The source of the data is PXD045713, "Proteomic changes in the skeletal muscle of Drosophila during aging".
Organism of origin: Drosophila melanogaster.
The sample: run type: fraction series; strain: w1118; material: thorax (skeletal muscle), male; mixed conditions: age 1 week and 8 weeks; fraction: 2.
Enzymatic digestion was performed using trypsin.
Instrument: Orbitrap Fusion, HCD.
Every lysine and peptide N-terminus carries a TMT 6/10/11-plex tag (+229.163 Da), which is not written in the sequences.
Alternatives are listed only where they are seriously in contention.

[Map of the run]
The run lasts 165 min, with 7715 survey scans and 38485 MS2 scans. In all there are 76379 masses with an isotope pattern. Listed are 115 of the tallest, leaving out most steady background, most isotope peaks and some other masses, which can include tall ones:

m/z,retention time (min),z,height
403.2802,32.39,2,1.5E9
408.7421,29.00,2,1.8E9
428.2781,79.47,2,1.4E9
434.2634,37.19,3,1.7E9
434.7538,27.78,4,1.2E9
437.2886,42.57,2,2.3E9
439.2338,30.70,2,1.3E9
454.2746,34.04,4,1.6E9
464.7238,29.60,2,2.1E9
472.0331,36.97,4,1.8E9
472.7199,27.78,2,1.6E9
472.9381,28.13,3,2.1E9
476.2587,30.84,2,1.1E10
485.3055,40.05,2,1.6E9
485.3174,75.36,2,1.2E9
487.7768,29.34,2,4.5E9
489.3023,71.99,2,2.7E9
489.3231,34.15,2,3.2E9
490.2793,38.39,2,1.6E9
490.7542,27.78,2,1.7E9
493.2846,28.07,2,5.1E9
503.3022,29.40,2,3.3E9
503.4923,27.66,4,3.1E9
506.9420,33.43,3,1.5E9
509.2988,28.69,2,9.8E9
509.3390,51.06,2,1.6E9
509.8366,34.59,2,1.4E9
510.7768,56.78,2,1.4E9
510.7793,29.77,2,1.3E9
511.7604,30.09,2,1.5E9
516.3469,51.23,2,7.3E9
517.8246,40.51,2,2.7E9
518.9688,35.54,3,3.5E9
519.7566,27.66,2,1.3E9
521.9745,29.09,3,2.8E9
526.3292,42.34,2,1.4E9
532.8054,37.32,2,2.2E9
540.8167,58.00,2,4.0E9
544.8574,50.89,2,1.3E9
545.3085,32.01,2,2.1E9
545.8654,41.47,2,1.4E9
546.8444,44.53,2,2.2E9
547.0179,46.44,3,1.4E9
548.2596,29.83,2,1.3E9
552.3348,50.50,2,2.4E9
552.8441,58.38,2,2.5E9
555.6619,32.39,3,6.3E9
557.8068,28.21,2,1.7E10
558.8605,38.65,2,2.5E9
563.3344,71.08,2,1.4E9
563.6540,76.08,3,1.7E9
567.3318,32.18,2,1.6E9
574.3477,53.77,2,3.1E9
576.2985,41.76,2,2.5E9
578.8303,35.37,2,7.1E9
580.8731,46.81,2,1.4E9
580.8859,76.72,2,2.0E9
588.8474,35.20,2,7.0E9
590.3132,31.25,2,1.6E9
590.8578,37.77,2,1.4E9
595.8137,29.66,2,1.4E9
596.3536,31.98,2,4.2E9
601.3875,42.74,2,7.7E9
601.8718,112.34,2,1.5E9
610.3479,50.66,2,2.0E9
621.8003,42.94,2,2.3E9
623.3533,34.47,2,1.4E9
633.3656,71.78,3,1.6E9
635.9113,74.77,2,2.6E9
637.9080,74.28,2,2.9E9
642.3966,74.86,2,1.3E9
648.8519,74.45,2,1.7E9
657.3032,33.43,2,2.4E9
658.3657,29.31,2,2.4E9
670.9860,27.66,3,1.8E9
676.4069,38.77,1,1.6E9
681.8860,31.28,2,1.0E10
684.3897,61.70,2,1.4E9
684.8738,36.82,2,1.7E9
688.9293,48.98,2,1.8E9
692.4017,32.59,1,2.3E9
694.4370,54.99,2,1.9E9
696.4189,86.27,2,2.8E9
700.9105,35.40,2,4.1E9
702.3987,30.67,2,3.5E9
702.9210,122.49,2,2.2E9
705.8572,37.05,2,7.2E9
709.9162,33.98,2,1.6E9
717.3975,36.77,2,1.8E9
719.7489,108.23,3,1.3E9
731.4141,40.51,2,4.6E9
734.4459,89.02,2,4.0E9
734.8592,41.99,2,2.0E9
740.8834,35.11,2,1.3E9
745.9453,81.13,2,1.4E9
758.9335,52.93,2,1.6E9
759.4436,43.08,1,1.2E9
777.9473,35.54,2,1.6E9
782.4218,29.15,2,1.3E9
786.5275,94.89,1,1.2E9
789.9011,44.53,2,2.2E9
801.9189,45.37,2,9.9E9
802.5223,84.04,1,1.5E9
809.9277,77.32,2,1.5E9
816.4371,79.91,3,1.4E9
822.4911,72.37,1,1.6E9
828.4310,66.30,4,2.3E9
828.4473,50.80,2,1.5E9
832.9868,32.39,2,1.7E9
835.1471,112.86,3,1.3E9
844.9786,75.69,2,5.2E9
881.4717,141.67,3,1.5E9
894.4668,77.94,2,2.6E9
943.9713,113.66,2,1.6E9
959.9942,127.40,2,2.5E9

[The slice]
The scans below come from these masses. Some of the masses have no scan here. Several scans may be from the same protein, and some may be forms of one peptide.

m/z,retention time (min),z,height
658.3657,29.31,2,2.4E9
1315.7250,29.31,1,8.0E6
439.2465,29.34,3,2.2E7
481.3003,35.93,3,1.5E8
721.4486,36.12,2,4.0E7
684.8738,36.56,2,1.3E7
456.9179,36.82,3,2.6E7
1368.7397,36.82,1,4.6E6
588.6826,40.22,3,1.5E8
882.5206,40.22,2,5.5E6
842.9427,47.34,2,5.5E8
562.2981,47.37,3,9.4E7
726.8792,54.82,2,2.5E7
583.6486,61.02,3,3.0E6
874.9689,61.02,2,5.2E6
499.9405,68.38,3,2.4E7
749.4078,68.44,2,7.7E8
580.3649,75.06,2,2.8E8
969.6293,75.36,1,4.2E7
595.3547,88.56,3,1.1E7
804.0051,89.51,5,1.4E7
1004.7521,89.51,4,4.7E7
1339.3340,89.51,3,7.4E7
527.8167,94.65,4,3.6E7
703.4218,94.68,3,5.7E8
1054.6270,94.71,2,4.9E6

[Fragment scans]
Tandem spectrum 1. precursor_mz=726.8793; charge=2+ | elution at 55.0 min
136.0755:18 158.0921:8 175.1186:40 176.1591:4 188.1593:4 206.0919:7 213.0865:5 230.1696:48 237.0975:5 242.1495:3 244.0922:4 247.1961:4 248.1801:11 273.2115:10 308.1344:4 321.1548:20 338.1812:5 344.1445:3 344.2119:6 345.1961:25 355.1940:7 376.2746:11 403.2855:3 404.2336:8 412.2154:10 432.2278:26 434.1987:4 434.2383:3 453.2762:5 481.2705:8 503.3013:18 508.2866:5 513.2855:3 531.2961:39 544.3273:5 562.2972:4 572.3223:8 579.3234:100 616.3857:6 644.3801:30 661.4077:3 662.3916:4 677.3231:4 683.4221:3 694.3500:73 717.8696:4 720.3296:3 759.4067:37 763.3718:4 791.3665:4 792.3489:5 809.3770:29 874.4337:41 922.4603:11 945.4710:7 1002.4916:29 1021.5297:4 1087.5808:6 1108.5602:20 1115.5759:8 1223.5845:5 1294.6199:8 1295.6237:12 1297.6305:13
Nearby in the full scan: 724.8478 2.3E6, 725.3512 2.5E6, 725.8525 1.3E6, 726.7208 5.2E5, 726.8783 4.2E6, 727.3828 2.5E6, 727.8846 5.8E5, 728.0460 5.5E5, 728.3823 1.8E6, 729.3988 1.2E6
Top hit: DSVLDDAGLYR
Conf.: 99%
Other contenders: none
Protein: Bent, isoform F (bt, D1YSG0)
Ions assigned:
m/z 175.1186: y1 +R
m/z 338.1812: y2 +Y
m/z 508.2866: y4 +GL
m/z 579.3234: y5 +A
m/z 694.3500: y6 +D
m/z 809.3770: y7 +D
m/z 922.4603: y8 +L
m/z 1021.5297: y9 +V
m/z 1108.5602: y10 +S
m/z 345.1961: b1 +D
m/z 432.2278: b2 +S
m/z 531.2961: b3 +V
m/z 644.3801: b4 +L
m/z 759.4067: b5 +D
m/z 874.4337: b6 +D
m/z 945.4710: b7 +A
m/z 1002.4916: b8 +G
m/z 1115.5759: b9 +L
m/z 158.0921: y1-NH3
m/z 321.1548: y2-NH3
m/z 434.2383: y3-NH3
m/z 562.2972: y5-NH3
m/z 677.3231: y6-NH3
m/z 791.3665: y7-H2O
m/z 792.3489: y7-NH3
m/z 513.2855: b3-H2O
m/z 404.2336: a2
m/z 503.3013: a3
m/z 616.3857: a4
m/z 1087.5808: a9
m/z 717.8696: precursor-H2O++
m/z 242.1495: int(AGL)
m/z 244.0922: int(DAG)
m/z 344.1445: int(LDD)
m/z 136.0755: immonium Y
m/z 230.1696: cleaved tag

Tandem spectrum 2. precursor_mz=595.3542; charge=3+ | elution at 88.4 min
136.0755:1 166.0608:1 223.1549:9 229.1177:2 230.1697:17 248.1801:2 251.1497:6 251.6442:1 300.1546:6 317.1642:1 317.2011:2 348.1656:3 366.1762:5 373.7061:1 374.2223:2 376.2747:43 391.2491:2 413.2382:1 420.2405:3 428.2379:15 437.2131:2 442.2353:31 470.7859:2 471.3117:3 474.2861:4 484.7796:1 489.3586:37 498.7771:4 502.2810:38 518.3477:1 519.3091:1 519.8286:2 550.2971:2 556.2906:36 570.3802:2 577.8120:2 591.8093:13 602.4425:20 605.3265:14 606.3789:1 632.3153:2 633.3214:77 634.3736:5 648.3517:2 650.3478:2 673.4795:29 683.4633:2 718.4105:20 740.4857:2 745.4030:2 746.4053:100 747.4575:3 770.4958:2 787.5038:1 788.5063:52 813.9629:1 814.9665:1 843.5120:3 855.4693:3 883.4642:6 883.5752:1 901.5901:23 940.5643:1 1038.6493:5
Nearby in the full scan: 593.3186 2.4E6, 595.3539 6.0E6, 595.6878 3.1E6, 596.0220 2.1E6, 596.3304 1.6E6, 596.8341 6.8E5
Top hit: SGQMLHIDALIK
Conf.: 99%
Other contenders: none
Protein: Bent, isoform F (bt, D1YSG0)
Ions assigned:
m/z 376.2747: y1 +K
m/z 489.3586: y2 +I
m/z 602.4425: y3 +L
m/z 673.4795: y4 +A
m/z 788.5063: y5 +D
m/z 901.5901: y6 +I
m/z 1038.6493: y7 +H
m/z 519.8286: y7++
m/z 317.2011: b1 +S
m/z 374.2223: b2 +G
m/z 502.2810: b3 +Q
m/z 633.3214: b4 +M
m/z 746.4053: b5 +L
m/z 883.4642: b6 +H
m/z 442.2353: b6++
m/z 498.7771: b7++ +I
m/z 556.2906: b8++ +D
m/z 591.8093: b9++ +A
m/z 648.3517: b10++ +L
m/z 770.4958: y5-H2O
m/z 883.5752: y6-H2O
m/z 474.2861: a3
m/z 605.3265: a4
m/z 718.4105: a5
m/z 855.4693: a6
m/z 223.1549: int(LH-CO)
m/z 229.1177: int(ID)
m/z 251.1497: int(LH)
m/z 300.1546: int(IDA)
m/z 366.1762: int(HID)
m/z 413.2382: int(IDAL)
m/z 437.2131: int(HIDA)
m/z 230.1697: cleaved tag

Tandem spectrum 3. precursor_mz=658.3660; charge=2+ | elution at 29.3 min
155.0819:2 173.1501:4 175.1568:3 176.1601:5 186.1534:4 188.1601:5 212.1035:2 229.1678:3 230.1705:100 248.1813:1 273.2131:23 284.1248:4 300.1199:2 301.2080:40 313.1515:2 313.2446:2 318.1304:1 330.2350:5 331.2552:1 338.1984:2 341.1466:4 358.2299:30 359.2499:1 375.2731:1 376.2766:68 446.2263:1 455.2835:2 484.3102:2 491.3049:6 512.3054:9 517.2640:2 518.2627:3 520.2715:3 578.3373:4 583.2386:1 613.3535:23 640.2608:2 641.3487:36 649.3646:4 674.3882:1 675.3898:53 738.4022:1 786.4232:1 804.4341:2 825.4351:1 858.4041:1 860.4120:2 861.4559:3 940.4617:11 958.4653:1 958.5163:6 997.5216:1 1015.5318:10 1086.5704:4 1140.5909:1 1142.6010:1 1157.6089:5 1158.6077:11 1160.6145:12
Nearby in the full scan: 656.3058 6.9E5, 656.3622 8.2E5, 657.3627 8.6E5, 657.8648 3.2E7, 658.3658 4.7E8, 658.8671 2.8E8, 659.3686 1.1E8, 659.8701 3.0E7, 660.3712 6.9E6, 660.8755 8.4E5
Top hit: AGPGEPSDK
Conf.: 99%
Other contenders: none
Protein: Bent, isoform F (bt, D1YSG0)
Ions assigned:
m/z 376.2766: y1 +K
m/z 491.3049: y2 +D
m/z 578.3373: y3 +S
m/z 675.3898: y4 +P
m/z 338.1984: y4++
m/z 804.4341: y5 +E
m/z 861.4559: y6 +G
m/z 958.5163: y7 +P
m/z 1015.5318: y8 +G
m/z 301.2080: b1 +A
m/z 358.2299: b2 +G
m/z 455.2835: b3 +P
m/z 512.3054: b4 +G
m/z 641.3487: b5 +E
m/z 738.4022: b6 +P
m/z 825.4351: b7 +S
m/z 940.4617: b8 +D
m/z 359.2499: y1-NH3
m/z 786.4232: y5-H2O
m/z 997.5216: y8-H2O
m/z 273.2131: a1
m/z 330.2350: a2
m/z 484.3102: a4
m/z 613.3535: a5
m/z 649.3646: precursor-H2O++
m/z 155.0819: int(GP)
m/z 212.1035: int(GPG)
m/z 284.1248: int(PGE)
m/z 300.1199: int(PSD)
m/z 341.1466: int(GPGE)
m/z 583.2386: int(PGEPSD)
m/z 230.1705: cleaved tag

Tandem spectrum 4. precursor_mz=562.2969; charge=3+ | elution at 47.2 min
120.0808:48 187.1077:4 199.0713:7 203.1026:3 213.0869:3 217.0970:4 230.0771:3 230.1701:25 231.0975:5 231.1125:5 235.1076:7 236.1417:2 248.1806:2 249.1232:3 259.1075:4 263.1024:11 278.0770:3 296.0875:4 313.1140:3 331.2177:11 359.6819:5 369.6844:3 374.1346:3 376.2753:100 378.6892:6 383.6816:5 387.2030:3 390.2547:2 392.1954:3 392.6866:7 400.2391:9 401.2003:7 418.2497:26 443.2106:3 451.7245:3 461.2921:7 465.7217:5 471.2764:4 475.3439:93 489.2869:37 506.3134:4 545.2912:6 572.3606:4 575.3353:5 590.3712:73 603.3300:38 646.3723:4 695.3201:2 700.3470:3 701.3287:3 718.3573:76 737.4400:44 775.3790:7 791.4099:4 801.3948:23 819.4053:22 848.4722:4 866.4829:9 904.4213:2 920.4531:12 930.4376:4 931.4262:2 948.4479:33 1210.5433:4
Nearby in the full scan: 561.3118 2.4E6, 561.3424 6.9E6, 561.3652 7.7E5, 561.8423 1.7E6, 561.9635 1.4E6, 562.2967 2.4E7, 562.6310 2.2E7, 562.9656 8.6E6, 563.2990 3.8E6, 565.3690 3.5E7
Top hit: TSANDTEFDVK
Conf.: 99%
Other contenders: none
Protein: Bent, isoform F (bt, D1YSG0)
Ions assigned:
m/z 376.2753: y1 +K
m/z 475.3439: y2 +V
m/z 590.3712: y3 +D
m/z 737.4400: y4 +F
m/z 866.4829: y5 +E
m/z 331.2177: b1 +T
m/z 418.2497: b2 +S
m/z 489.2869: b3 +A
m/z 603.3300: b4 +N
m/z 718.3573: b5 +D
m/z 819.4053: b6 +T
m/z 948.4479: b7 +E
m/z 1210.5433: b9 +FD
m/z 572.3606: y3-H2O
m/z 848.4722: y5-H2O
m/z 400.2391: b2-H2O
m/z 471.2764: b3-H2O
m/z 700.3470: b5-H2O
m/z 701.3287: b5-NH3
m/z 801.3948: b6-H2O
m/z 930.4376: b7-H2O
m/z 931.4262: b7-NH3
m/z 390.2547: a2
m/z 461.2921: a3
m/z 575.3353: a4
m/z 791.4099: a6
m/z 920.4531: a7
m/z 203.1026: int(TE-CO)
m/z 213.0869: int(TE-H2O)
m/z 230.0771: int(ND)
m/z 231.0975: int(TE)
m/z 235.1076: int(FD-CO)
m/z 263.1024: int(FD)
m/z 120.0808: immonium F
m/z 230.1701: cleaved tag

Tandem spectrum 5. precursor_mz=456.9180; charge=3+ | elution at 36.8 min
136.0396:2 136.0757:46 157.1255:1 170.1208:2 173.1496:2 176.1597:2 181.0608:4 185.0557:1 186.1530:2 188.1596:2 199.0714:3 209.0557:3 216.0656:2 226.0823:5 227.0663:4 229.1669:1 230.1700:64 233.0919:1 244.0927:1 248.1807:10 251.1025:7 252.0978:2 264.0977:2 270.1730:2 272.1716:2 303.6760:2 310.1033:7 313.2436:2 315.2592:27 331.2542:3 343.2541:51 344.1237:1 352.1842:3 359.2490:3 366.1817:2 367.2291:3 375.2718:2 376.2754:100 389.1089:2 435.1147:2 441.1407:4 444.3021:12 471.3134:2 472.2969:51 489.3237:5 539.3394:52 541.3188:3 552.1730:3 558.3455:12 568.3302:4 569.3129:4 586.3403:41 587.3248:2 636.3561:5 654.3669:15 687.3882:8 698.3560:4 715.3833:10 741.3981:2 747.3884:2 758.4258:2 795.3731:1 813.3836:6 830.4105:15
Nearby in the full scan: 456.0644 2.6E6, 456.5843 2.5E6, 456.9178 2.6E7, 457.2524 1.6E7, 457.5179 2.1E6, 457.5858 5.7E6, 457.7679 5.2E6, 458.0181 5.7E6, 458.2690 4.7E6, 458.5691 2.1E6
Top hit: IENEDYK
Conf.: 98%
Other contenders: none
Protein: Bent, isoform F (bt, D1YSG0)
Ions assigned:
m/z 376.2754: y1 +K
m/z 539.3394: y2 +Y
m/z 270.1730: y2++
m/z 654.3669: y3 +D
m/z 343.2541: b1 +I
m/z 472.2969: b2 +E
m/z 586.3403: b3 +N
m/z 715.3833: b4 +E
m/z 830.4105: b5 +D
m/z 359.2490: y1-NH3
m/z 636.3561: y3-H2O
m/z 568.3302: b3-H2O
m/z 569.3129: b3-NH3
m/z 698.3560: b4-NH3
m/z 813.3836: b5-NH3
m/z 315.2592: a1
m/z 444.3021: a2
m/z 558.3455: a3
m/z 687.3882: a4
m/z 226.0823: int(EN-H2O)
m/z 244.0927: int(EN)
m/z 136.0757: immonium Y
m/z 230.1700: cleaved tag

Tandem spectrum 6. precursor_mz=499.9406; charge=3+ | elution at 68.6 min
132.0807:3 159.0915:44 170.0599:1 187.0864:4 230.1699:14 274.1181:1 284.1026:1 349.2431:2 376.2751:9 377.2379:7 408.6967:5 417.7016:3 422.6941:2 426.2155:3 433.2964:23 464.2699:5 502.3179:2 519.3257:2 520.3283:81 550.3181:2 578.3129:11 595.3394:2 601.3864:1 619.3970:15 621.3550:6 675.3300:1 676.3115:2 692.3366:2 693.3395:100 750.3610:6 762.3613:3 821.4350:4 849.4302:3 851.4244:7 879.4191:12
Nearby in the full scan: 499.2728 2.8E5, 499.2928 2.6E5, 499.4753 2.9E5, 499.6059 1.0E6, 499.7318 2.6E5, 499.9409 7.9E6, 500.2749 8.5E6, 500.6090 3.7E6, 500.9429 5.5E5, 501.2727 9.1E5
Top hit: FSNDWVSGK
Conf.: 99%
Other contenders: none
Protein: Bent, isoform F (bt, D1YSG0)
Ions assigned:
m/z 376.2751: y1 +K
m/z 433.2964: y2 +G
m/z 520.3283: y3 +S
m/z 619.3970: y4 +V
m/z 377.2379: b1 +F
m/z 464.2699: b2 +S
m/z 578.3129: b3 +N
m/z 693.3395: b4 +D
m/z 879.4191: b5 +W
m/z 502.3179: y3-H2O
m/z 601.3864: y4-H2O
m/z 675.3300: b4-H2O
m/z 676.3115: b4-NH3
m/z 349.2431: a1
m/z 550.3181: a3
m/z 851.4244: a5
m/z 159.0915: immonium W
m/z 230.1699: cleaved tag

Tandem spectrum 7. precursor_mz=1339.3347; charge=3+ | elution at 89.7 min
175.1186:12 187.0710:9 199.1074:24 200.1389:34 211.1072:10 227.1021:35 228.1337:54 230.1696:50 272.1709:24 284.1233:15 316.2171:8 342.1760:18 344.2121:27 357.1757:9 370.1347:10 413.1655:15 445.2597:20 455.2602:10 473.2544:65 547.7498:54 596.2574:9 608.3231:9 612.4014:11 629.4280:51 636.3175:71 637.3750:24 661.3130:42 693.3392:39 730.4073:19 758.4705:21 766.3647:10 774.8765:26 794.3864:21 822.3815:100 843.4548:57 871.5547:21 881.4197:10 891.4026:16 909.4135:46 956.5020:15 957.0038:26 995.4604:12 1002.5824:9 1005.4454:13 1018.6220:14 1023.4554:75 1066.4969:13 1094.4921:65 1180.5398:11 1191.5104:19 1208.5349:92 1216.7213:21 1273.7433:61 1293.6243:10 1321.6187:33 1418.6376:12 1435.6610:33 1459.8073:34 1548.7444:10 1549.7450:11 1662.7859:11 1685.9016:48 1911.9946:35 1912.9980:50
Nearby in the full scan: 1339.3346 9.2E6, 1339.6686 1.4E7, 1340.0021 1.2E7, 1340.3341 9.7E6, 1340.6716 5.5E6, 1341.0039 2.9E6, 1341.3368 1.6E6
Top hit: NEYGESNANLNLNIEAEPEPEGEGPTFIEKPR
Conf.: 99%
Other contenders: none
Protein: Bent, isoform F (bt, D1YSG0)
Ions assigned:
m/z 175.1186: y1 +R
m/z 272.1709: y2 +P
m/z 629.4280: y3 +K
m/z 758.4705: y4 +E
m/z 871.5547: y5 +I
m/z 1018.6220: y6 +F
m/z 1216.7213: y8 +PT
m/z 1273.7433: y9 +G
m/z 637.3750: y9++
m/z 1459.8073: y11 +GE
m/z 730.4073: y11++
m/z 1685.9016: y13 +PE
m/z 843.4548: y13++
m/z 1911.9946: y15 +PE
m/z 956.5020: y15++
m/z 344.2121: b1 +N
m/z 473.2544: b2 +E
m/z 636.3175: b3 +Y
m/z 693.3392: b4 +G
m/z 822.3815: b5 +E
m/z 909.4135: b6 +S
m/z 1023.4554: b7 +N
m/z 1094.4921: b8 +A
m/z 1208.5349: b9 +N
m/z 1321.6187: b10 +L
m/z 1435.6610: b11 +N
m/z 1548.7444: b12 +L
m/z 1662.7859: b13 +N
m/z 612.4014: y3-NH3
m/z 891.4026: b6-H2O
m/z 1005.4454: b7-H2O
m/z 1191.5104: b9-NH3
m/z 1418.6376: b11-NH3
m/z 316.2171: a1
m/z 445.2597: a2
m/z 608.3231: a3
m/z 794.3864: a5
m/z 881.4197: a6
m/z 995.4604: a7
m/z 1066.4969: a8
m/z 1180.5398: a9
m/z 1293.6243: a10
m/z 187.0710: int(GE)
m/z 199.1074: int(PT)
m/z 200.1389: int(NL-CO)
m/z 227.1021: int(EP)
m/z 228.1337: int(NL)
m/z 284.1233: int(PEG)
m/z 342.1760: int(NLN)
m/z 357.1757: int(NIE)
m/z 413.1655: int(EPEG)
m/z 455.2602: int(NLNL)
m/z 230.1696: cleaved tag
m/z 957.0038: y15++ isotope
m/z 1549.7450: b12 isotope
m/z 1912.9980: y15 isotope

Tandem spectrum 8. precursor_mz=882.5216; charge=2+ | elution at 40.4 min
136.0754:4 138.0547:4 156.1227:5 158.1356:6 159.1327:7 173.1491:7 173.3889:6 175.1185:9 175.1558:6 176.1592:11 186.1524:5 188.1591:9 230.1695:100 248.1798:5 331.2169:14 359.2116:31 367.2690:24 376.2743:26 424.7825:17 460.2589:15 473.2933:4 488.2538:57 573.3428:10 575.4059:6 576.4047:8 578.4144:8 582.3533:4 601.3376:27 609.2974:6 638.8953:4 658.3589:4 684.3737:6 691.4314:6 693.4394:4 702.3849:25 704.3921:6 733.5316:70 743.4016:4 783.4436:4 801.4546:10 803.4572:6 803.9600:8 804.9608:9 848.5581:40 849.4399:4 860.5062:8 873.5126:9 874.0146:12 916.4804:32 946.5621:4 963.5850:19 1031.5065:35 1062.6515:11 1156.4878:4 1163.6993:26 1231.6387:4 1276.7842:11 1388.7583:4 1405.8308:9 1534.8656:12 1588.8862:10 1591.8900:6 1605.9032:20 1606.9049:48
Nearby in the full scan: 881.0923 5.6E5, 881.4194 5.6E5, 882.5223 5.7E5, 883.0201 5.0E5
Top hit: EEITVDDKK
Conf.: 99%
Other contenders: none
Protein: Bent, isoform F (bt, D1YSG0)
Ions assigned:
m/z 376.2743: y1 +K
m/z 733.5316: y2 +K
m/z 848.5581: y3 +D
m/z 963.5850: y4 +D
m/z 1062.6515: y5 +V
m/z 1163.6993: y6 +T
m/z 582.3533: y6++
m/z 1276.7842: y7 +I
m/z 638.8953: y7++
m/z 1405.8308: y8 +E
m/z 359.2116: b1 +E
m/z 488.2538: b2 +E
m/z 601.3376: b3 +I
m/z 702.3849: b4 +T
m/z 801.4546: b5 +V
m/z 916.4804: b6 +D
m/z 1031.5065: b7 +D
m/z 1388.7583: b8 +K
m/z 946.5621: y4-NH3
m/z 473.2933: y4-H2O++
m/z 684.3737: b4-H2O
m/z 783.4436: b5-H2O
m/z 331.2169: a1
m/z 460.2589: a2
m/z 573.3428: a3
m/z 873.5126: precursor-H2O++
m/z 230.1695: cleaved tag
m/z 874.0146: precursor-H2O++ isotope

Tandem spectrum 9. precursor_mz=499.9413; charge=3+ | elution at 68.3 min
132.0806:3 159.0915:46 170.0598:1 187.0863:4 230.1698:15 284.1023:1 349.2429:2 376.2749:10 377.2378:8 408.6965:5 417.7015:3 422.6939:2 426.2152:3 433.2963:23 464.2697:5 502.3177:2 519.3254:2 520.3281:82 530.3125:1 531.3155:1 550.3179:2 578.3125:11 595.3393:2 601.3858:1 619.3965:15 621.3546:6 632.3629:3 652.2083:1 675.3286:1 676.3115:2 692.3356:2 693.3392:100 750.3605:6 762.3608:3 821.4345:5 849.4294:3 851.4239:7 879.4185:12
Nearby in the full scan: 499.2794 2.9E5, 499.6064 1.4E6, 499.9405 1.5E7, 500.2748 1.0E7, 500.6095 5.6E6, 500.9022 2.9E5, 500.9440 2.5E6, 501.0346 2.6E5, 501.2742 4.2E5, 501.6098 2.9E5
The same precursor as scan 6 and at about the same time. Recurring here: that scan's b2, b3, b4, b5, y1, y2, y3 and y4.
Top hit: FSNDWVSGK
Conf.: 99%
Other contenders: none
Protein: Bent, isoform F (bt, D1YSG0)
Ions assigned:
m/z 376.2749: y1 +K
m/z 433.2963: y2 +G
m/z 520.3281: y3 +S
m/z 619.3965: y4 +V
m/z 377.2378: b1 +F
m/z 464.2697: b2 +S
m/z 578.3125: b3 +N
m/z 693.3392: b4 +D
m/z 879.4185: b5 +W
m/z 502.3177: y3-H2O
m/z 601.3858: y4-H2O
m/z 675.3286: b4-H2O
m/z 676.3115: b4-NH3
m/z 349.2429: a1
m/z 550.3179: a3
m/z 851.4239: a5
m/z 159.0915: immonium W
m/z 230.1698: cleaved tag

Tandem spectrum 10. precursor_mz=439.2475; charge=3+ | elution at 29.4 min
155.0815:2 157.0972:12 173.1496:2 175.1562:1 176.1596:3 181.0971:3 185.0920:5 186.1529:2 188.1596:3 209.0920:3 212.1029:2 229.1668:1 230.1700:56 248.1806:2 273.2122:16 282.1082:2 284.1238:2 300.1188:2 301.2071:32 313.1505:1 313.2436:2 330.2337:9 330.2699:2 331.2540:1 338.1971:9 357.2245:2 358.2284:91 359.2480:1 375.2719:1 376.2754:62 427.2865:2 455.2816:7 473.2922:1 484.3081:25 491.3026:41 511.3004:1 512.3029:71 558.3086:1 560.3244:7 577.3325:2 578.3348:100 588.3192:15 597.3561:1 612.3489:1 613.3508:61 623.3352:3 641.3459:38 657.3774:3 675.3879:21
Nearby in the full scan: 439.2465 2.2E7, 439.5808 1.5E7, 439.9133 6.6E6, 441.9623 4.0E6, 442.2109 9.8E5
The same neutral mass as scan 3, in a different charge state and at about the same time. Shared peaks include scan 3's b3, b4, b5, y1, y2, y3, y4 and y4++.
Top hit: AGPGEPSDK
Conf.: 99%
Other contenders: none
Protein: Bent, isoform F (bt, D1YSG0)
Ions assigned:
m/z 376.2754: y1 +K
m/z 491.3026: y2 +D
m/z 578.3348: y3 +S
m/z 675.3879: y4 +P
m/z 338.1971: y4++
m/z 301.2071: b1 +A
m/z 358.2284: b2 +G
m/z 455.2816: b3 +P
m/z 512.3029: b4 +G
m/z 641.3459: b5 +E
m/z 359.2480: y1-NH3
m/z 473.2922: y2-H2O
m/z 560.3244: y3-H2O
m/z 657.3774: y4-H2O
m/z 623.3352: b5-H2O
m/z 273.2122: a1
m/z 330.2337: a2
m/z 427.2865: a3
m/z 484.3081: a4
m/z 613.3508: a5
m/z 155.0815: int(GP)
m/z 157.0972: int(PS-CO)
m/z 185.0920: int(PS)
m/z 212.1029: int(GPG)
m/z 282.1082: int(PSD-H2O)
m/z 284.1238: int(PGE)
m/z 300.1188: int(PSD)
m/z 230.1700: cleaved tag

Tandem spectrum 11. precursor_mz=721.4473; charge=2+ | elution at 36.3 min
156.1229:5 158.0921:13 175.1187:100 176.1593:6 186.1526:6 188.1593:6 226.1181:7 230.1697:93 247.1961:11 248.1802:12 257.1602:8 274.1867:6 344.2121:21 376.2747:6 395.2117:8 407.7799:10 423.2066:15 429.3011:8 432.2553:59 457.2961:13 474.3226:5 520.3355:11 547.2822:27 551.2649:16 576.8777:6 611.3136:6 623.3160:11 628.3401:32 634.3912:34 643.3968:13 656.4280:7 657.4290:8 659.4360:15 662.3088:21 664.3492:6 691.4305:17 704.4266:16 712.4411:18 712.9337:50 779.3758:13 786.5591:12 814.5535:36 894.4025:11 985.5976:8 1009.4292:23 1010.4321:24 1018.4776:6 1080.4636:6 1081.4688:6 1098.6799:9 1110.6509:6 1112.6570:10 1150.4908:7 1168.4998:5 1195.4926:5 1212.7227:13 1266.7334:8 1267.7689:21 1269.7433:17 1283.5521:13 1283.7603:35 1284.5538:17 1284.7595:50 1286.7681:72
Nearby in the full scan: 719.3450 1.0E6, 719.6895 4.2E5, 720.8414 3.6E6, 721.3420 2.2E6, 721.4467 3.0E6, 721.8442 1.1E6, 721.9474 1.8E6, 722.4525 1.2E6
Top hit: NLKPQIDR
Conf.: 99%
Other contenders: none
Protein: Bent, isoform F (bt, D1YSG0)
Ions assigned:
m/z 175.1187: y1 +R
m/z 628.3401: y5
m/z 985.5976: y6 +K
m/z 1098.6799: y7 +L
m/z 344.2121: b1 +N
m/z 457.2961: b2 +L
m/z 814.5535: b3 +K
m/z 520.3355: b5++ +PQ
m/z 576.8777: b6++ +I
m/z 1267.7689: b7 +D
m/z 634.3912: b7++
m/z 158.0921: y1-NH3
m/z 611.3136: y5-NH3
m/z 429.3011: a2
m/z 786.5591: a3
m/z 712.4411: precursor-H2O++
m/z 712.9337: precursor-NH3++
m/z 230.1697: cleaved tag

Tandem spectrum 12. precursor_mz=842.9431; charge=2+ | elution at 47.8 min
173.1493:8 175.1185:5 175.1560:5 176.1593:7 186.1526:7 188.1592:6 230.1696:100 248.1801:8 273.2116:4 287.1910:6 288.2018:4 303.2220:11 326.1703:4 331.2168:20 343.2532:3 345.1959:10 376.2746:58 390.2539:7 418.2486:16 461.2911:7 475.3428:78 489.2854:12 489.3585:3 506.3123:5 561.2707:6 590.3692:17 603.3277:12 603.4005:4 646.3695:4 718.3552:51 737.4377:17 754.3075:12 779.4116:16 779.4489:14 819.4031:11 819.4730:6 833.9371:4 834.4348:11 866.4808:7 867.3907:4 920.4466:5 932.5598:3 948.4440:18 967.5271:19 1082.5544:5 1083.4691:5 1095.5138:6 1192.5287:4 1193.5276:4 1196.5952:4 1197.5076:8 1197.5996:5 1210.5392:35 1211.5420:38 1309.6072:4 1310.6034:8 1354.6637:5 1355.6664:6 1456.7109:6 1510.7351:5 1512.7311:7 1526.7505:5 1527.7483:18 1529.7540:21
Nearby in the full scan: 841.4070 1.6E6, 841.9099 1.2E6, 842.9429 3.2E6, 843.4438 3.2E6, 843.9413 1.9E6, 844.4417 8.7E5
Same neutral mass as scan 4, at another charge. Shared peaks include that scan's b6, b7, b9, y1, y2, y3, y4 and y5.
Top hit: TSANDTEFDVK
Conf.: 99%
Other contenders: none
Protein: Bent, isoform F (bt, D1YSG0)
Ions assigned:
m/z 376.2746: y1 +K
m/z 475.3428: y2 +V
m/z 590.3692: y3 +D
m/z 737.4377: y4 +F
m/z 866.4808: y5 +E
m/z 967.5271: y6 +T
m/z 1082.5544: y7 +D
m/z 1196.5952: y8 +N
m/z 1354.6637: y10 +SA
m/z 331.2168: b1 +T
m/z 418.2486: b2 +S
m/z 489.2854: b3 +A
m/z 603.3277: b4 +N
m/z 718.3552: b5 +D
m/z 819.4031: b6 +T
m/z 948.4440: b7 +E
m/z 1095.5138: b8 +F
m/z 1210.5392: b9 +D
m/z 1309.6072: b10 +V
m/z 1192.5287: b9-H2O
m/z 303.2220: a1
m/z 390.2539: a2
m/z 461.2911: a3
m/z 920.4466: a7
m/z 833.9371: precursor-H2O++
m/z 834.4348: precursor-NH3++
m/z 230.1696: cleaved tag
m/z 1193.5276: b9-H2O isotope
m/z 1197.5996: y8 isotope
m/z 1211.5420: b9 isotope
m/z 1355.6664: y10 isotope

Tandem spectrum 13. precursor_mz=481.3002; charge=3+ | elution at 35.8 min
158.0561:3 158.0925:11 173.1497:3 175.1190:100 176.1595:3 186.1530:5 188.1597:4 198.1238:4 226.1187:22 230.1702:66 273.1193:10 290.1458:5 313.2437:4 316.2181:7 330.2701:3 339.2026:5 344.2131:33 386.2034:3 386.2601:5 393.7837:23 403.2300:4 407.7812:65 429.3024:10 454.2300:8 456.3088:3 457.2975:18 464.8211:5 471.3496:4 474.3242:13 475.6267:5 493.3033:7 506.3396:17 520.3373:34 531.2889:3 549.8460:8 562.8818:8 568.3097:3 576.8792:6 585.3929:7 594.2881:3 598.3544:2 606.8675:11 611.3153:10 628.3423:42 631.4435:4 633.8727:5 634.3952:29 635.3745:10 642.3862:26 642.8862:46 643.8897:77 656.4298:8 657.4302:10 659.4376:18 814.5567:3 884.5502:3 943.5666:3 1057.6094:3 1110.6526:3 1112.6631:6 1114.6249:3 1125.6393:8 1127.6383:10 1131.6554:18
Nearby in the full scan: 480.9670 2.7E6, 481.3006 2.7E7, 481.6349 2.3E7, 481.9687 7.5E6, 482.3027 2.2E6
Same neutral mass as scan 11, in a different charge state. Shared peaks include scan 11's b1, b2, b3, b5++, b6++, b7++, y1 and y5.
Top hit: NLKPQIDR
Conf.: 99%
Other contenders: none
Protein: Bent, isoform F (bt, D1YSG0)
Ions assigned:
m/z 175.1190: y1 +R
m/z 290.1458: y2 +D
m/z 403.2300: y3 +I
m/z 531.2889: y4 +Q
m/z 628.3423: y5 +P
m/z 493.3033: y6++ +K
m/z 549.8460: y7++ +L
m/z 344.2131: b1 +N
m/z 457.2975: b2 +L
m/z 814.5567: b3 +K
m/z 407.7812: b3++
m/z 456.3088: b4++ +P
m/z 520.3373: b5++ +Q
m/z 576.8792: b6++ +I
m/z 634.3952: b7++ +D
m/z 158.0925: y1-NH3
m/z 273.1193: y2-NH3
m/z 386.2034: y3-NH3
m/z 611.3153: y5-NH3
m/z 316.2181: a1
m/z 429.3024: a2
m/z 475.6267: precursor-NH3+++
m/z 198.1238: int(PQ-CO)
m/z 226.1187: int(PQ)
m/z 339.2026: int(PQI)
m/z 454.2300: int(PQID)
m/z 471.3496: int(LK)
m/z 230.1702: cleaved tag

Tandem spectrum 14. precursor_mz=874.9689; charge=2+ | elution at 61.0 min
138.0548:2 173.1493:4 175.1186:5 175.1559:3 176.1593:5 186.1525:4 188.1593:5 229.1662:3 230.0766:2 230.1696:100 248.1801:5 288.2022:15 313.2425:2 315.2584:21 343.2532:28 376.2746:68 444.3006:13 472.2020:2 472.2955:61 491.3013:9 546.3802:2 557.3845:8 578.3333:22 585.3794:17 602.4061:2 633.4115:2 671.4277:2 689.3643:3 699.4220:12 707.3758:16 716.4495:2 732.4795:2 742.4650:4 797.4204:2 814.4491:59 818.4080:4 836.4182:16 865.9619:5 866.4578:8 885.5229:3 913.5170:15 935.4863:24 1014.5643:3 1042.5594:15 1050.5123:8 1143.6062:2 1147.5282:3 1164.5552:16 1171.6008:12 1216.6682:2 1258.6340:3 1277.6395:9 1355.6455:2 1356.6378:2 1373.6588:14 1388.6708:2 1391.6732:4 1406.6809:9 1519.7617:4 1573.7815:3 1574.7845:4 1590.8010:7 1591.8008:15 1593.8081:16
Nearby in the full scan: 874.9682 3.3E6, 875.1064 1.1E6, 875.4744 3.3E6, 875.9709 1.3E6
Top hit: LEINDVEESDK
Conf.: 99%
Other contenders: none
Protein: Bent, isoform F (bt, D1YSG0)
Ions assigned:
m/z 376.2746: y1 +K
m/z 491.3013: y2 +D
m/z 578.3333: y3 +S
m/z 707.3758: y4 +E
m/z 836.4182: y5 +E
m/z 935.4863: y6 +V
m/z 1050.5123: y7 +D
m/z 1164.5552: y8 +N
m/z 1277.6395: y9 +I
m/z 1406.6809: y10 +E
m/z 343.2532: b1 +L
m/z 472.2955: b2 +E
m/z 585.3794: b3 +I
m/z 699.4220: b4 +N
m/z 814.4491: b5 +D
m/z 913.5170: b6 +V
m/z 1042.5594: b7 +E
m/z 1171.6008: b8 +E
m/z 1258.6340: b9 +S
m/z 1373.6588: b10 +D
m/z 689.3643: y4-H2O
m/z 818.4080: y5-H2O
m/z 1147.5282: y8-NH3
m/z 1388.6708: y10-H2O
m/z 797.4204: b5-NH3
m/z 1355.6455: b10-H2O
m/z 1356.6378: b10-NH3
m/z 315.2584: a1
m/z 444.3006: a2
m/z 557.3845: a3
m/z 671.4277: a4
m/z 885.5229: a6
m/z 1014.5643: a7
m/z 1143.6062: a8
m/z 865.9619: precursor-H2O++
m/z 866.4578: precursor-NH3++
m/z 230.0766: int(ND)
m/z 472.2020: int(EIND)
m/z 230.1696: cleaved tag

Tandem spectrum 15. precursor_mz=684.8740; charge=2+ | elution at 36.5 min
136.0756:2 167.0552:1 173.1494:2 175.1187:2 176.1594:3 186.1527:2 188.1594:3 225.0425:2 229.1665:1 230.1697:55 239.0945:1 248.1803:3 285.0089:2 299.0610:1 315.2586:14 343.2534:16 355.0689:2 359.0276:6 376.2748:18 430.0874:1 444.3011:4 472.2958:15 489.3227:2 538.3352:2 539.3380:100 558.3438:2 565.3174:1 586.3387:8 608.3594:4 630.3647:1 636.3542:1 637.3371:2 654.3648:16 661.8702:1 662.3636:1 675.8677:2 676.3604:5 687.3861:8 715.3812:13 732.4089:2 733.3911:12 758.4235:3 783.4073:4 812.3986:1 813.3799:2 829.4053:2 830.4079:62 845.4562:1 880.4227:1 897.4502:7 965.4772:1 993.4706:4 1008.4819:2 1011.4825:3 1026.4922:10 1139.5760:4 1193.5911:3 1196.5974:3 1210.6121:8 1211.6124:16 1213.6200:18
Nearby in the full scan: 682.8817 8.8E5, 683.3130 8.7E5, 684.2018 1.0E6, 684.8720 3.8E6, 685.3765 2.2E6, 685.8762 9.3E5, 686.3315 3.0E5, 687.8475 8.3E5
The same neutral mass as scan 5, at another charge and at about the same time. The peaks in common include scan 5's b1, b2, b3, b4, b5, y1, y2 and y3.
Top hit: IENEDYK
Conf.: 99%
Other contenders: none
Protein: Bent, isoform F (bt, D1YSG0)
Ions assigned:
m/z 376.2748: y1 +K
m/z 539.3380: y2 +Y
m/z 654.3648: y3 +D
m/z 783.4073: y4 +E
m/z 897.4502: y5 +N
m/z 1026.4922: y6 +E
m/z 343.2534: b1 +I
m/z 472.2958: b2 +E
m/z 586.3387: b3 +N
m/z 715.3812: b4 +E
m/z 830.4079: b5 +D
m/z 993.4706: b6 +Y
m/z 636.3542: y3-H2O
m/z 637.3371: y3-NH3
m/z 880.4227: y5-NH3
m/z 1008.4819: y6-H2O
m/z 812.3986: b5-H2O
m/z 813.3799: b5-NH3
m/z 315.2586: a1
m/z 444.3011: a2
m/z 558.3438: a3
m/z 687.3861: a4
m/z 965.4772: a6
m/z 675.8677: precursor-H2O++
m/z 676.3604: precursor-NH3++
m/z 136.0756: immonium Y
m/z 230.1697: cleaved tag

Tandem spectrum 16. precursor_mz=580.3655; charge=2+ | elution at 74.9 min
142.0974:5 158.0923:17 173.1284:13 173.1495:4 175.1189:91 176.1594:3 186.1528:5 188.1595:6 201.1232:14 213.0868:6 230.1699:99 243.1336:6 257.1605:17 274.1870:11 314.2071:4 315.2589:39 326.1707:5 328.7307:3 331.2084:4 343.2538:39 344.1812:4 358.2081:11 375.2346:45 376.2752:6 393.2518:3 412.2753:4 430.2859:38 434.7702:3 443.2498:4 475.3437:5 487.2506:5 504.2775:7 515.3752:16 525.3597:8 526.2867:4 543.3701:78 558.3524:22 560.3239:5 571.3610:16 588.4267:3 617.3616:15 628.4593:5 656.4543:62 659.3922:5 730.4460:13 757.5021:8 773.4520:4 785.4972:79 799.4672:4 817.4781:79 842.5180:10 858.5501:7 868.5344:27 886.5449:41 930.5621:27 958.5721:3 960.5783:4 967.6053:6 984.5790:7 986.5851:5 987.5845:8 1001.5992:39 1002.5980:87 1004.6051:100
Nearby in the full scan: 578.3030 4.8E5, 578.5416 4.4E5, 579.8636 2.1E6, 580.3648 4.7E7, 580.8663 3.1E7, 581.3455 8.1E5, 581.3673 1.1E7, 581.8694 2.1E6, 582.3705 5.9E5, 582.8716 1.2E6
Top hit: ISIIETVR
Conf.: 99%
Other contenders: none
Protein: Bent, isoform F (bt, D1YSG0)
Ions assigned:
m/z 175.1189: y1 +R
m/z 274.1870: y2 +V
m/z 375.2346: y3 +T
m/z 504.2775: y4 +E
m/z 617.3616: y5 +I
m/z 730.4460: y6 +I
m/z 817.4781: y7 +S
m/z 343.2538: b1 +I
m/z 430.2859: b2 +S
m/z 543.3701: b3 +I
m/z 656.4543: b4 +I
m/z 785.4972: b5 +E
m/z 886.5449: b6 +T
m/z 158.0923: y1-NH3
m/z 257.1605: y2-NH3
m/z 358.2081: y3-NH3
m/z 487.2506: y4-NH3
m/z 799.4672: y7-H2O
m/z 412.2753: b2-H2O
m/z 525.3597: b3-H2O
m/z 868.5344: b6-H2O
m/z 967.6053: b7-H2O
m/z 315.2589: a1
m/z 515.3752: a3
m/z 628.4593: a4
m/z 757.5021: a5
m/z 858.5501: a6
m/z 571.3610: precursor-H2O++
m/z 173.1284: int(SI-CO)
m/z 201.1232: int(SI)
m/z 243.1336: int(IE)
m/z 314.2071: int(SII)
m/z 326.1707: int(IET-H2O)
m/z 344.1812: int(IET)
m/z 443.2498: int(SIIE)
m/z 230.1699: cleaved tag

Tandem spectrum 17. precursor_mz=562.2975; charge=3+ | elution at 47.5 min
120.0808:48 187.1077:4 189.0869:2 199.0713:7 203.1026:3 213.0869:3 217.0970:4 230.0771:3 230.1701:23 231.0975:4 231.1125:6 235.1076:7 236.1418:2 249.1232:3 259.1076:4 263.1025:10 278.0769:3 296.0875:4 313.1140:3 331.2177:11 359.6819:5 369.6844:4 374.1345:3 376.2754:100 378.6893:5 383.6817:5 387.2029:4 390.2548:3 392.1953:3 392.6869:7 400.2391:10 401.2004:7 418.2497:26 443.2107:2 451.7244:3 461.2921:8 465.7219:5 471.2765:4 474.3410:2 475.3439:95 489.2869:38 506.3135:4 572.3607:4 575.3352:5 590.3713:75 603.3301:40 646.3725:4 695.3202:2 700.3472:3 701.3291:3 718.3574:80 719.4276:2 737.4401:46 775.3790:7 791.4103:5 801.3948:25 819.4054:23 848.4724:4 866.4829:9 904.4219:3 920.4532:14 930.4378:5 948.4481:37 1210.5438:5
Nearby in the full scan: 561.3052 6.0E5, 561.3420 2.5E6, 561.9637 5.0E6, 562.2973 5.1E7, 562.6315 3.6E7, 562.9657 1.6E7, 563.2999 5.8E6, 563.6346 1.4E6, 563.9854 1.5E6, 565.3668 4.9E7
The same neutral mass as scan 12, in a different charge state and at about the same time. Shared peaks include that scan's b6, b7, b9, y1, y2, y3, y4 and y5.
Top hit: TSANDTEFDVK
Conf.: 99%
Other contenders: none
Protein: Bent, isoform F (bt, D1YSG0)
Ions assigned:
m/z 376.2754: y1 +K
m/z 475.3439: y2 +V
m/z 590.3713: y3 +D
m/z 737.4401: y4 +F
m/z 866.4829: y5 +E
m/z 331.2177: b1 +T
m/z 418.2497: b2 +S
m/z 489.2869: b3 +A
m/z 603.3301: b4 +N
m/z 718.3574: b5 +D
m/z 819.4054: b6 +T
m/z 948.4481: b7 +E
m/z 1210.5438: b9 +FD
m/z 572.3607: y3-H2O
m/z 719.4276: y4-H2O
m/z 848.4724: y5-H2O
m/z 400.2391: b2-H2O
m/z 471.2765: b3-H2O
m/z 700.3472: b5-H2O
m/z 701.3291: b5-NH3
m/z 801.3948: b6-H2O
m/z 930.4378: b7-H2O
m/z 390.2548: a2
m/z 461.2921: a3
m/z 575.3352: a4
m/z 791.4103: a6
m/z 920.4532: a7
m/z 203.1026: int(TE-CO)
m/z 213.0869: int(TE-H2O)
m/z 230.0771: int(ND)
m/z 231.0975: int(TE)
m/z 235.1076: int(FD-CO)
m/z 263.1025: int(FD)
m/z 120.0808: immonium F
m/z 230.1701: cleaved tag

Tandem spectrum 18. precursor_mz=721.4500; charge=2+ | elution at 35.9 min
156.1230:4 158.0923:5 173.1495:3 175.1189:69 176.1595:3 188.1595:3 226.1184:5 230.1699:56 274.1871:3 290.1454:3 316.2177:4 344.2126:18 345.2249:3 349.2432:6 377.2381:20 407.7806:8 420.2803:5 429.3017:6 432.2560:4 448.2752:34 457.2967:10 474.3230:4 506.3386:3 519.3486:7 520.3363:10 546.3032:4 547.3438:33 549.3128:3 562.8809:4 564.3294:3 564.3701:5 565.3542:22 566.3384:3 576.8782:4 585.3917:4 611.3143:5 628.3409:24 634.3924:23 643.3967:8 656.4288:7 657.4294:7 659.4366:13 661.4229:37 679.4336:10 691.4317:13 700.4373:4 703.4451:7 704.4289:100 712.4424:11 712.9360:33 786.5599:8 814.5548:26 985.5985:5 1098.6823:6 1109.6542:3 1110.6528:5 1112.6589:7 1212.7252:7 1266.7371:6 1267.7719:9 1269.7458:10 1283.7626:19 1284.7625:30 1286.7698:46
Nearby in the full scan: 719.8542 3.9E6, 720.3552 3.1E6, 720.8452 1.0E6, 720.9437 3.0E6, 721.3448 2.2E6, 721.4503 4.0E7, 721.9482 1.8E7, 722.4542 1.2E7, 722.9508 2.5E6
The same precursor as scan 11 and at about the same time. Shared peaks include scan 11's b5++, b6++, b7, b7++, y1, y5, y6 and y7.
Top hit: NLKPQIDR
Conf.: 99%
Other contenders: none
Protein: Bent, isoform F (bt, D1YSG0)
Ions assigned:
m/z 175.1189: y1 +R
m/z 290.1454: y2 +D
m/z 628.3409: y5 +PQI
m/z 985.5985: y6 +K
m/z 1098.6823: y7 +L
m/z 344.2126: b1 +N
m/z 457.2967: b2 +L
m/z 814.5548: b3 +K
m/z 520.3363: b5++ +PQ
m/z 576.8782: b6++ +I
m/z 1267.7719: b7 +D
m/z 634.3924: b7++
m/z 158.0923: y1-NH3
m/z 611.3143: y5-NH3
m/z 316.2177: a1
m/z 429.3017: a2
m/z 786.5599: a3
m/z 712.4424: precursor-H2O++
m/z 712.9360: precursor-NH3++
m/z 230.1699: cleaved tag

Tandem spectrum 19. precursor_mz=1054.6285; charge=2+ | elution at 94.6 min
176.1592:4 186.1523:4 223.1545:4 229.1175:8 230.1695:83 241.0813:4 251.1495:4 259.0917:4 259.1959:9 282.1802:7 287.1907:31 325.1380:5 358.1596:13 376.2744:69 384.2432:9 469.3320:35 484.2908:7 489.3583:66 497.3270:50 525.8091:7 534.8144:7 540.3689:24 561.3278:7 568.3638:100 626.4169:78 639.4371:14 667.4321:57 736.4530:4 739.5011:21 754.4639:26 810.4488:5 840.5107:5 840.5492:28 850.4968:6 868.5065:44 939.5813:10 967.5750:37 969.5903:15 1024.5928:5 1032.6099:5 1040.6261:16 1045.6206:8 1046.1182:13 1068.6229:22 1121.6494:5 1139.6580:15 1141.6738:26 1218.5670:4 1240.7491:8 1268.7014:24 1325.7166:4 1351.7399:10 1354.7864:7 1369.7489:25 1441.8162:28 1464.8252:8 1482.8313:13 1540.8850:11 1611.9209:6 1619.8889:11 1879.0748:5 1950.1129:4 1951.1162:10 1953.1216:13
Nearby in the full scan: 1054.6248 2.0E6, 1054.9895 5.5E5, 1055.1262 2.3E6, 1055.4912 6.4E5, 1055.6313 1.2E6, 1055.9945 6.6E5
Top hit: GPLAVSNVTAETLHLK
Conf.: 99%
Other contenders: none
Protein: Bent, isoform F (bt, D1YSG0)
Ions assigned:
m/z 376.2744: y1 +K
m/z 489.3583: y2 +L
m/z 626.4169: y3 +H
m/z 739.5011: y4 +L
m/z 840.5492: y5 +T
m/z 969.5903: y6 +E
m/z 1040.6261: y7 +A
m/z 1141.6738: y8 +T
m/z 1240.7491: y9 +V
m/z 1354.7864: y10 +N
m/z 1441.8162: y11 +S
m/z 1540.8850: y12 +V
m/z 1611.9209: y13 +A
m/z 287.1907: b1 +G
m/z 384.2432: b2 +P
m/z 497.3270: b3 +L
m/z 568.3638: b4 +A
m/z 667.4321: b5 +V
m/z 754.4639: b6 +S
m/z 868.5065: b7 +N
m/z 967.5750: b8 +V
m/z 1068.6229: b9 +T
m/z 1139.6580: b10 +A
m/z 1268.7014: b11 +E
m/z 1369.7489: b12 +T
m/z 1482.8313: b13 +L
m/z 1619.8889: b14 +H
m/z 810.4488: b14++
m/z 736.4530: b6-H2O
m/z 850.4968: b7-H2O
m/z 1121.6494: b10-H2O
m/z 1351.7399: b12-H2O
m/z 1464.8252: b13-H2O
m/z 259.1959: a1
m/z 469.3320: a3
m/z 540.3689: a4
m/z 639.4371: a5
m/z 840.5107: a7
m/z 939.5813: a8
m/z 1045.6206: precursor-H2O++
m/z 1046.1182: precursor-NH3++
m/z 223.1545: int(LH-CO)
m/z 251.1495: int(LH)
m/z 282.1802: int(PLA)
m/z 230.1695: cleaved tag

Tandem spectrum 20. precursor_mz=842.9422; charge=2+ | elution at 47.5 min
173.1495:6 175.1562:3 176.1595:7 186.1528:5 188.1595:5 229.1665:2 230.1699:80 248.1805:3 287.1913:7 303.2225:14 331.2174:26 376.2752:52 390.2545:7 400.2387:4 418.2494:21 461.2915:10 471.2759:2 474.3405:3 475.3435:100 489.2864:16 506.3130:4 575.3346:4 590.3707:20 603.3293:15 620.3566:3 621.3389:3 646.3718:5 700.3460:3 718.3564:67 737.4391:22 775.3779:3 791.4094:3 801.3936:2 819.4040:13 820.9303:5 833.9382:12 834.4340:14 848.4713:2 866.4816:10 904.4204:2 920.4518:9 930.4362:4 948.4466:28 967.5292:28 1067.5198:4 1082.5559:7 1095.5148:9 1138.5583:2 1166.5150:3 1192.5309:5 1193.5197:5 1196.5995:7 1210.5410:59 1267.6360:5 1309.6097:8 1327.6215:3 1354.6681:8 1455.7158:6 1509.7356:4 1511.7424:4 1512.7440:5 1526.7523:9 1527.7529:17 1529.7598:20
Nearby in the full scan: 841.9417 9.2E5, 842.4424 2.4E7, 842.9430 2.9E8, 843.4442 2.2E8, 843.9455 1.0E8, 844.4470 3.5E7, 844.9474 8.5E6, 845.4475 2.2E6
Same neutral mass as scan 17, at another charge and at about the same time. Shared peaks include scan 17's b6, b7, b9, y1, y2, y3, y4 and y5.
Top hit: TSANDTEFDVK
Conf.: 99%
Other contenders: none
Protein: Bent, isoform F (bt, D1YSG0)
Ions assigned:
m/z 376.2752: y1 +K
m/z 475.3435: y2 +V
m/z 590.3707: y3 +D
m/z 737.4391: y4 +F
m/z 866.4816: y5 +E
m/z 967.5292: y6 +T
m/z 1082.5559: y7 +D
m/z 1196.5995: y8 +N
m/z 1267.6360: y9 +A
m/z 1354.6681: y10 +S
m/z 331.2174: b1 +T
m/z 418.2494: b2 +S
m/z 489.2864: b3 +A
m/z 603.3293: b4 +N
m/z 718.3564: b5 +D
m/z 819.4040: b6 +T
m/z 948.4466: b7 +E
m/z 1095.5148: b8 +F
m/z 1210.5410: b9 +D
m/z 1309.6097: b10 +V
m/z 848.4713: y5-H2O
m/z 400.2387: b2-H2O
m/z 471.2759: b3-H2O
m/z 700.3460: b5-H2O
m/z 801.3936: b6-H2O
m/z 930.4362: b7-H2O
m/z 1192.5309: b9-H2O
m/z 1193.5197: b9-NH3
m/z 303.2225: a1
m/z 390.2545: a2
m/z 461.2915: a3
m/z 575.3346: a4
m/z 791.4094: a6
m/z 920.4518: a7
m/z 1067.5198: a8
m/z 833.9382: precursor-H2O++
m/z 834.4340: precursor-NH3++
m/z 230.1699: cleaved tag

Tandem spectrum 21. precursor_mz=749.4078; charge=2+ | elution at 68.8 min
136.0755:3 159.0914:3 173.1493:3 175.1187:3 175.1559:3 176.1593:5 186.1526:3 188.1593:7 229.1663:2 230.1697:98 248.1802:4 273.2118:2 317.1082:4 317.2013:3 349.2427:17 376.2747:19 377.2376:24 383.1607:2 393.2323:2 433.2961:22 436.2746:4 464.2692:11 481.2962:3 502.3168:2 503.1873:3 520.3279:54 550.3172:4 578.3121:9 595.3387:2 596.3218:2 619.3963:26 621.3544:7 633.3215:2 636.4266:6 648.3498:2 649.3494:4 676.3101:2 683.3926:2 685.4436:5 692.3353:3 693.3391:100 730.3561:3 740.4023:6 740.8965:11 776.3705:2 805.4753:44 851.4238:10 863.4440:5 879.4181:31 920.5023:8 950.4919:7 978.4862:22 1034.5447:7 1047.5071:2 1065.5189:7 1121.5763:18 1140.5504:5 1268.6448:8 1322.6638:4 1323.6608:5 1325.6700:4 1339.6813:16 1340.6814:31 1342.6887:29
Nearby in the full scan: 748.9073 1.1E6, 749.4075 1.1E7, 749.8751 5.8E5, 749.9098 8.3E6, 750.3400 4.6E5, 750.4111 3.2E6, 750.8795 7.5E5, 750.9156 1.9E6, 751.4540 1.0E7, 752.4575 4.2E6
Same neutral mass as scan 9, at another charge. Recurring here: that scan's b2, b3, b4, b5, y1, y2, y3 and y4.
Top hit: FSNDWVSGK
Conf.: 99%
Other contenders: none
Protein: Bent, isoform F (bt, D1YSG0)
Ions assigned:
m/z 376.2747: y1 +K
m/z 433.2961: y2 +G
m/z 520.3279: y3 +S
m/z 619.3963: y4 +V
m/z 805.4753: y5 +W
m/z 920.5023: y6 +D
m/z 1034.5447: y7 +N
m/z 1121.5763: y8 +S
m/z 377.2376: b1 +F
m/z 464.2692: b2 +S
m/z 578.3121: b3 +N
m/z 693.3391: b4 +D
m/z 879.4181: b5 +W
m/z 978.4862: b6 +V
m/z 1065.5189: b7 +S
m/z 502.3168: y3-H2O
m/z 676.3101: b4-NH3
m/z 1047.5071: b7-H2O
m/z 349.2427: a1
m/z 436.2746: a2
m/z 550.3172: a3
m/z 851.4238: a5
m/z 950.4919: a6
m/z 740.4023: precursor-H2O++
m/z 740.8965: precursor-NH3++
m/z 317.1082: int(SND)
m/z 503.1873: int(SNDW)
m/z 159.0914: immonium W
m/z 230.1697: cleaved tag

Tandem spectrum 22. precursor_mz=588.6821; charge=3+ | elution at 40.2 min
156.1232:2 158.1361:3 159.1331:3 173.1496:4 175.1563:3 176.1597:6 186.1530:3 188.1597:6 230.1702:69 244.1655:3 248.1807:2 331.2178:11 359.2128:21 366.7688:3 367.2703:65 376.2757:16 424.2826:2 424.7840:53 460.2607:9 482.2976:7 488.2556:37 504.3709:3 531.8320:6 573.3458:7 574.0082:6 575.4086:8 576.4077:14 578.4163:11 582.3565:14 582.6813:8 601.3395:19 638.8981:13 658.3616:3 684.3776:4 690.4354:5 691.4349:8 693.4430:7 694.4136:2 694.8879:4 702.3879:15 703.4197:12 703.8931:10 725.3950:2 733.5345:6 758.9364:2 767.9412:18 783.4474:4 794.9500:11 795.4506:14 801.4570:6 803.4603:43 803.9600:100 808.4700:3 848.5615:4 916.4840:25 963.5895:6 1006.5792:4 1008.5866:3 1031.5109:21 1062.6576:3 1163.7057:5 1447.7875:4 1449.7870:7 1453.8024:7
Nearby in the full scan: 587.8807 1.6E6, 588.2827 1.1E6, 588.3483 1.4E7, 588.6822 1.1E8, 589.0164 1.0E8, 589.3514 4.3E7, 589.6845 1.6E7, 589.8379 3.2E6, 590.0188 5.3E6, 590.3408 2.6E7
Same neutral mass as scan 8, in a different charge state and at about the same time. Recurring here: that scan's y1, y2, y3, y4, y5, y6, y6++ and y7++.
Top hit: EEITVDDKK
Conf.: 99%
Other contenders: none
Protein: Bent, isoform F (bt, D1YSG0)
Ions assigned:
m/z 376.2757: y1 +K
m/z 733.5345: y2 +K
m/z 367.2703: y2++
m/z 848.5615: y3 +D
m/z 424.7840: y3++
m/z 963.5895: y4 +D
m/z 482.2976: y4++
m/z 1062.6576: y5 +V
m/z 531.8320: y5++
m/z 1163.7057: y6 +T
m/z 582.3565: y6++
m/z 638.8981: y7++ +I
m/z 703.4197: y8++ +E
m/z 359.2128: b1 +E
m/z 488.2556: b2 +E
m/z 601.3395: b3 +I
m/z 702.3879: b4 +T
m/z 801.4570: b5 +V
m/z 916.4840: b6 +D
m/z 1031.5109: b7 +D
m/z 694.8879: b8++ +K
m/z 694.4136: y8-H2O++
m/z 684.3776: b4-H2O
m/z 783.4474: b5-H2O
m/z 331.2178: a1
m/z 460.2607: a2
m/z 573.3458: a3
m/z 582.6813: precursor-H2O+++
m/z 230.1702: cleaved tag

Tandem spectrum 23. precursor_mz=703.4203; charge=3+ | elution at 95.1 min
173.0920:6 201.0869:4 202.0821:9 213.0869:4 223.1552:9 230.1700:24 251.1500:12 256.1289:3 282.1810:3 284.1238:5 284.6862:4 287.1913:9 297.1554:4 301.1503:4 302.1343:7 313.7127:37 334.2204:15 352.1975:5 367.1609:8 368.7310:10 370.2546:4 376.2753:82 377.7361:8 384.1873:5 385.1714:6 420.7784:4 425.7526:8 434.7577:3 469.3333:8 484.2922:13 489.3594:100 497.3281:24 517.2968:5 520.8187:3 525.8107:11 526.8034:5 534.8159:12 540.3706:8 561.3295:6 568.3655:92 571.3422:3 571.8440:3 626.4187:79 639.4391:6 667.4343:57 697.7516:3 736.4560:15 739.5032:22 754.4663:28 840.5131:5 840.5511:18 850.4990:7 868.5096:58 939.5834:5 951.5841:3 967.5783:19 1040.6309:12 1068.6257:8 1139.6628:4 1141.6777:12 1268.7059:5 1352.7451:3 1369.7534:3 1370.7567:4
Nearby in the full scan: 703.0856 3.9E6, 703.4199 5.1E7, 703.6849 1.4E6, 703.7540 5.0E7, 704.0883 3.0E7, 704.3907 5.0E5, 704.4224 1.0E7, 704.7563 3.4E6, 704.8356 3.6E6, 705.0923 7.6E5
The same neutral mass as scan 19, in a different charge state and at about the same time. The peaks in common include scan 19's b12, y1, y2, y3, y4, y5, y7 and y8.
Top hit: GPLAVSNVTAETLHLK
Conf.: 99%
Other contenders: none
Protein: Bent, isoform F (bt, D1YSG0)
Ions assigned:
m/z 376.2753: y1 +K
m/z 489.3594: y2 +L
m/z 626.4187: y3 +H
m/z 313.7127: y3++
m/z 739.5032: y4 +L
m/z 370.2546: y4++
m/z 840.5511: y5 +T
m/z 420.7784: y5++
m/z 1040.6309: y7 +AE
m/z 520.8187: y7++
m/z 1141.6777: y8 +T
m/z 571.3422: y8++
m/z 287.1913: b1 +G
m/z 497.3281: b3 +PL
m/z 568.3655: b4 +A
m/z 667.4343: b5 +V
m/z 754.4663: b6 +S
m/z 868.5096: b7 +N
m/z 967.5783: b8 +V
m/z 1068.6257: b9 +T
m/z 1139.6628: b10 +A
m/z 1268.7059: b11 +E
m/z 1369.7534: b12 +T
m/z 951.5841: y6-H2O
m/z 736.4560: b6-H2O
m/z 850.4990: b7-H2O
m/z 469.3333: a3
m/z 540.3706: a4
m/z 639.4391: a5
m/z 840.5131: a7
m/z 939.5834: a8
m/z 697.7516: precursor-NH3+++
m/z 173.0920: int(TA)
m/z 201.0869: int(AE)
m/z 202.0821: int(SN)
m/z 223.1552: int(LH-CO)
m/z 251.1500: int(LH)
m/z 282.1810: int(PLA)
m/z 284.1238: int(TAE-H2O)
m/z 301.1503: int(VSN)
m/z 302.1343: int(TAE)
m/z 352.1975: int(TLH)
m/z 230.1700: cleaved tag
m/z 571.8440: y8++ isotope
m/z 1370.7567: b12 isotope

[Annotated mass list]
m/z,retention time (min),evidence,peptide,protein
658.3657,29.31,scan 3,AGPGEPSDK,"Bent, isoform F (D1YSG0)"
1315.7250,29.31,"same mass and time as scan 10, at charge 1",AGPGEPSDK,"Bent, isoform F (D1YSG0)"
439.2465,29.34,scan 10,AGPGEPSDK,"Bent, isoform F (D1YSG0)"
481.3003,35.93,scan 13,NLKPQIDR,"Bent, isoform F (D1YSG0)"
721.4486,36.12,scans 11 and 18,NLKPQIDR,"Bent, isoform F (D1YSG0)"
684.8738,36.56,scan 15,IENEDYK,"Bent, isoform F (D1YSG0)"
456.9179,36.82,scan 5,IENEDYK,"Bent, isoform F (D1YSG0)"
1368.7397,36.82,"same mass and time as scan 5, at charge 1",IENEDYK,"Bent, isoform F (D1YSG0)"
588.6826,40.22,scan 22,EEITVDDKK,"Bent, isoform F (D1YSG0)"
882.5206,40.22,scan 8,EEITVDDKK,"Bent, isoform F (D1YSG0)"
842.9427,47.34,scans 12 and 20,TSANDTEFDVK,"Bent, isoform F (D1YSG0)"
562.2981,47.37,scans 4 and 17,TSANDTEFDVK,"Bent, isoform F (D1YSG0)"
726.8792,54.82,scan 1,DSVLDDAGLYR,"Bent, isoform F (D1YSG0)"
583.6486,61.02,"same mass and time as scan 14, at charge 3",LEINDVEESDK,"Bent, isoform F (D1YSG0)"
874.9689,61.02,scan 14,LEINDVEESDK,"Bent, isoform F (D1YSG0)"
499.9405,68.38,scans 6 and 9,FSNDWVSGK,"Bent, isoform F (D1YSG0)"
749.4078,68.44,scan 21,FSNDWVSGK,"Bent, isoform F (D1YSG0)"
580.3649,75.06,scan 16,ISIIETVR,"Bent, isoform F (D1YSG0)"
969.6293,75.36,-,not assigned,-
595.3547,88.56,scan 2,SGQMLHIDALIK,"Bent, isoform F (D1YSG0)"
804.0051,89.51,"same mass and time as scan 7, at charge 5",NEYGESNANLNLNIEAEPEPEGEGPTFIEKPR,"Bent, isoform F (D1YSG0)"
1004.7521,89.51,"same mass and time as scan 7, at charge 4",NEYGESNANLNLNIEAEPEPEGEGPTFIEKPR,"Bent, isoform F (D1YSG0)"
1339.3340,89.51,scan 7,NEYGESNANLNLNIEAEPEPEGEGPTFIEKPR,"Bent, isoform F (D1YSG0)"
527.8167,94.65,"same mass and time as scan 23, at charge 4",GPLAVSNVTAETLHLK,"Bent, isoform F (D1YSG0)"
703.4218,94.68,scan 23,GPLAVSNVTAETLHLK,"Bent, isoform F (D1YSG0)"
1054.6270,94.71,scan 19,GPLAVSNVTAETLHLK,"Bent, isoform F (D1YSG0)"

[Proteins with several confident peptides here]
- Scans 1, 2, 3, 4, 5, 6, 7, 8, 9, 10, 11, 12, 13, 14, 15, 16, 17, 18, 19, 20, 21, 22 and 23: 12 peptides of Bent, isoform F (bt, D1YSG0). These scans cover residues 519-550, 702-712, 1017-1025, 1794-1804, 2245-2253, 2283-2291, 2599-2606, 2963-2970, 3052-3062, 3809-3820, 3844-3850 and 3894-3909 of its 8933 residues.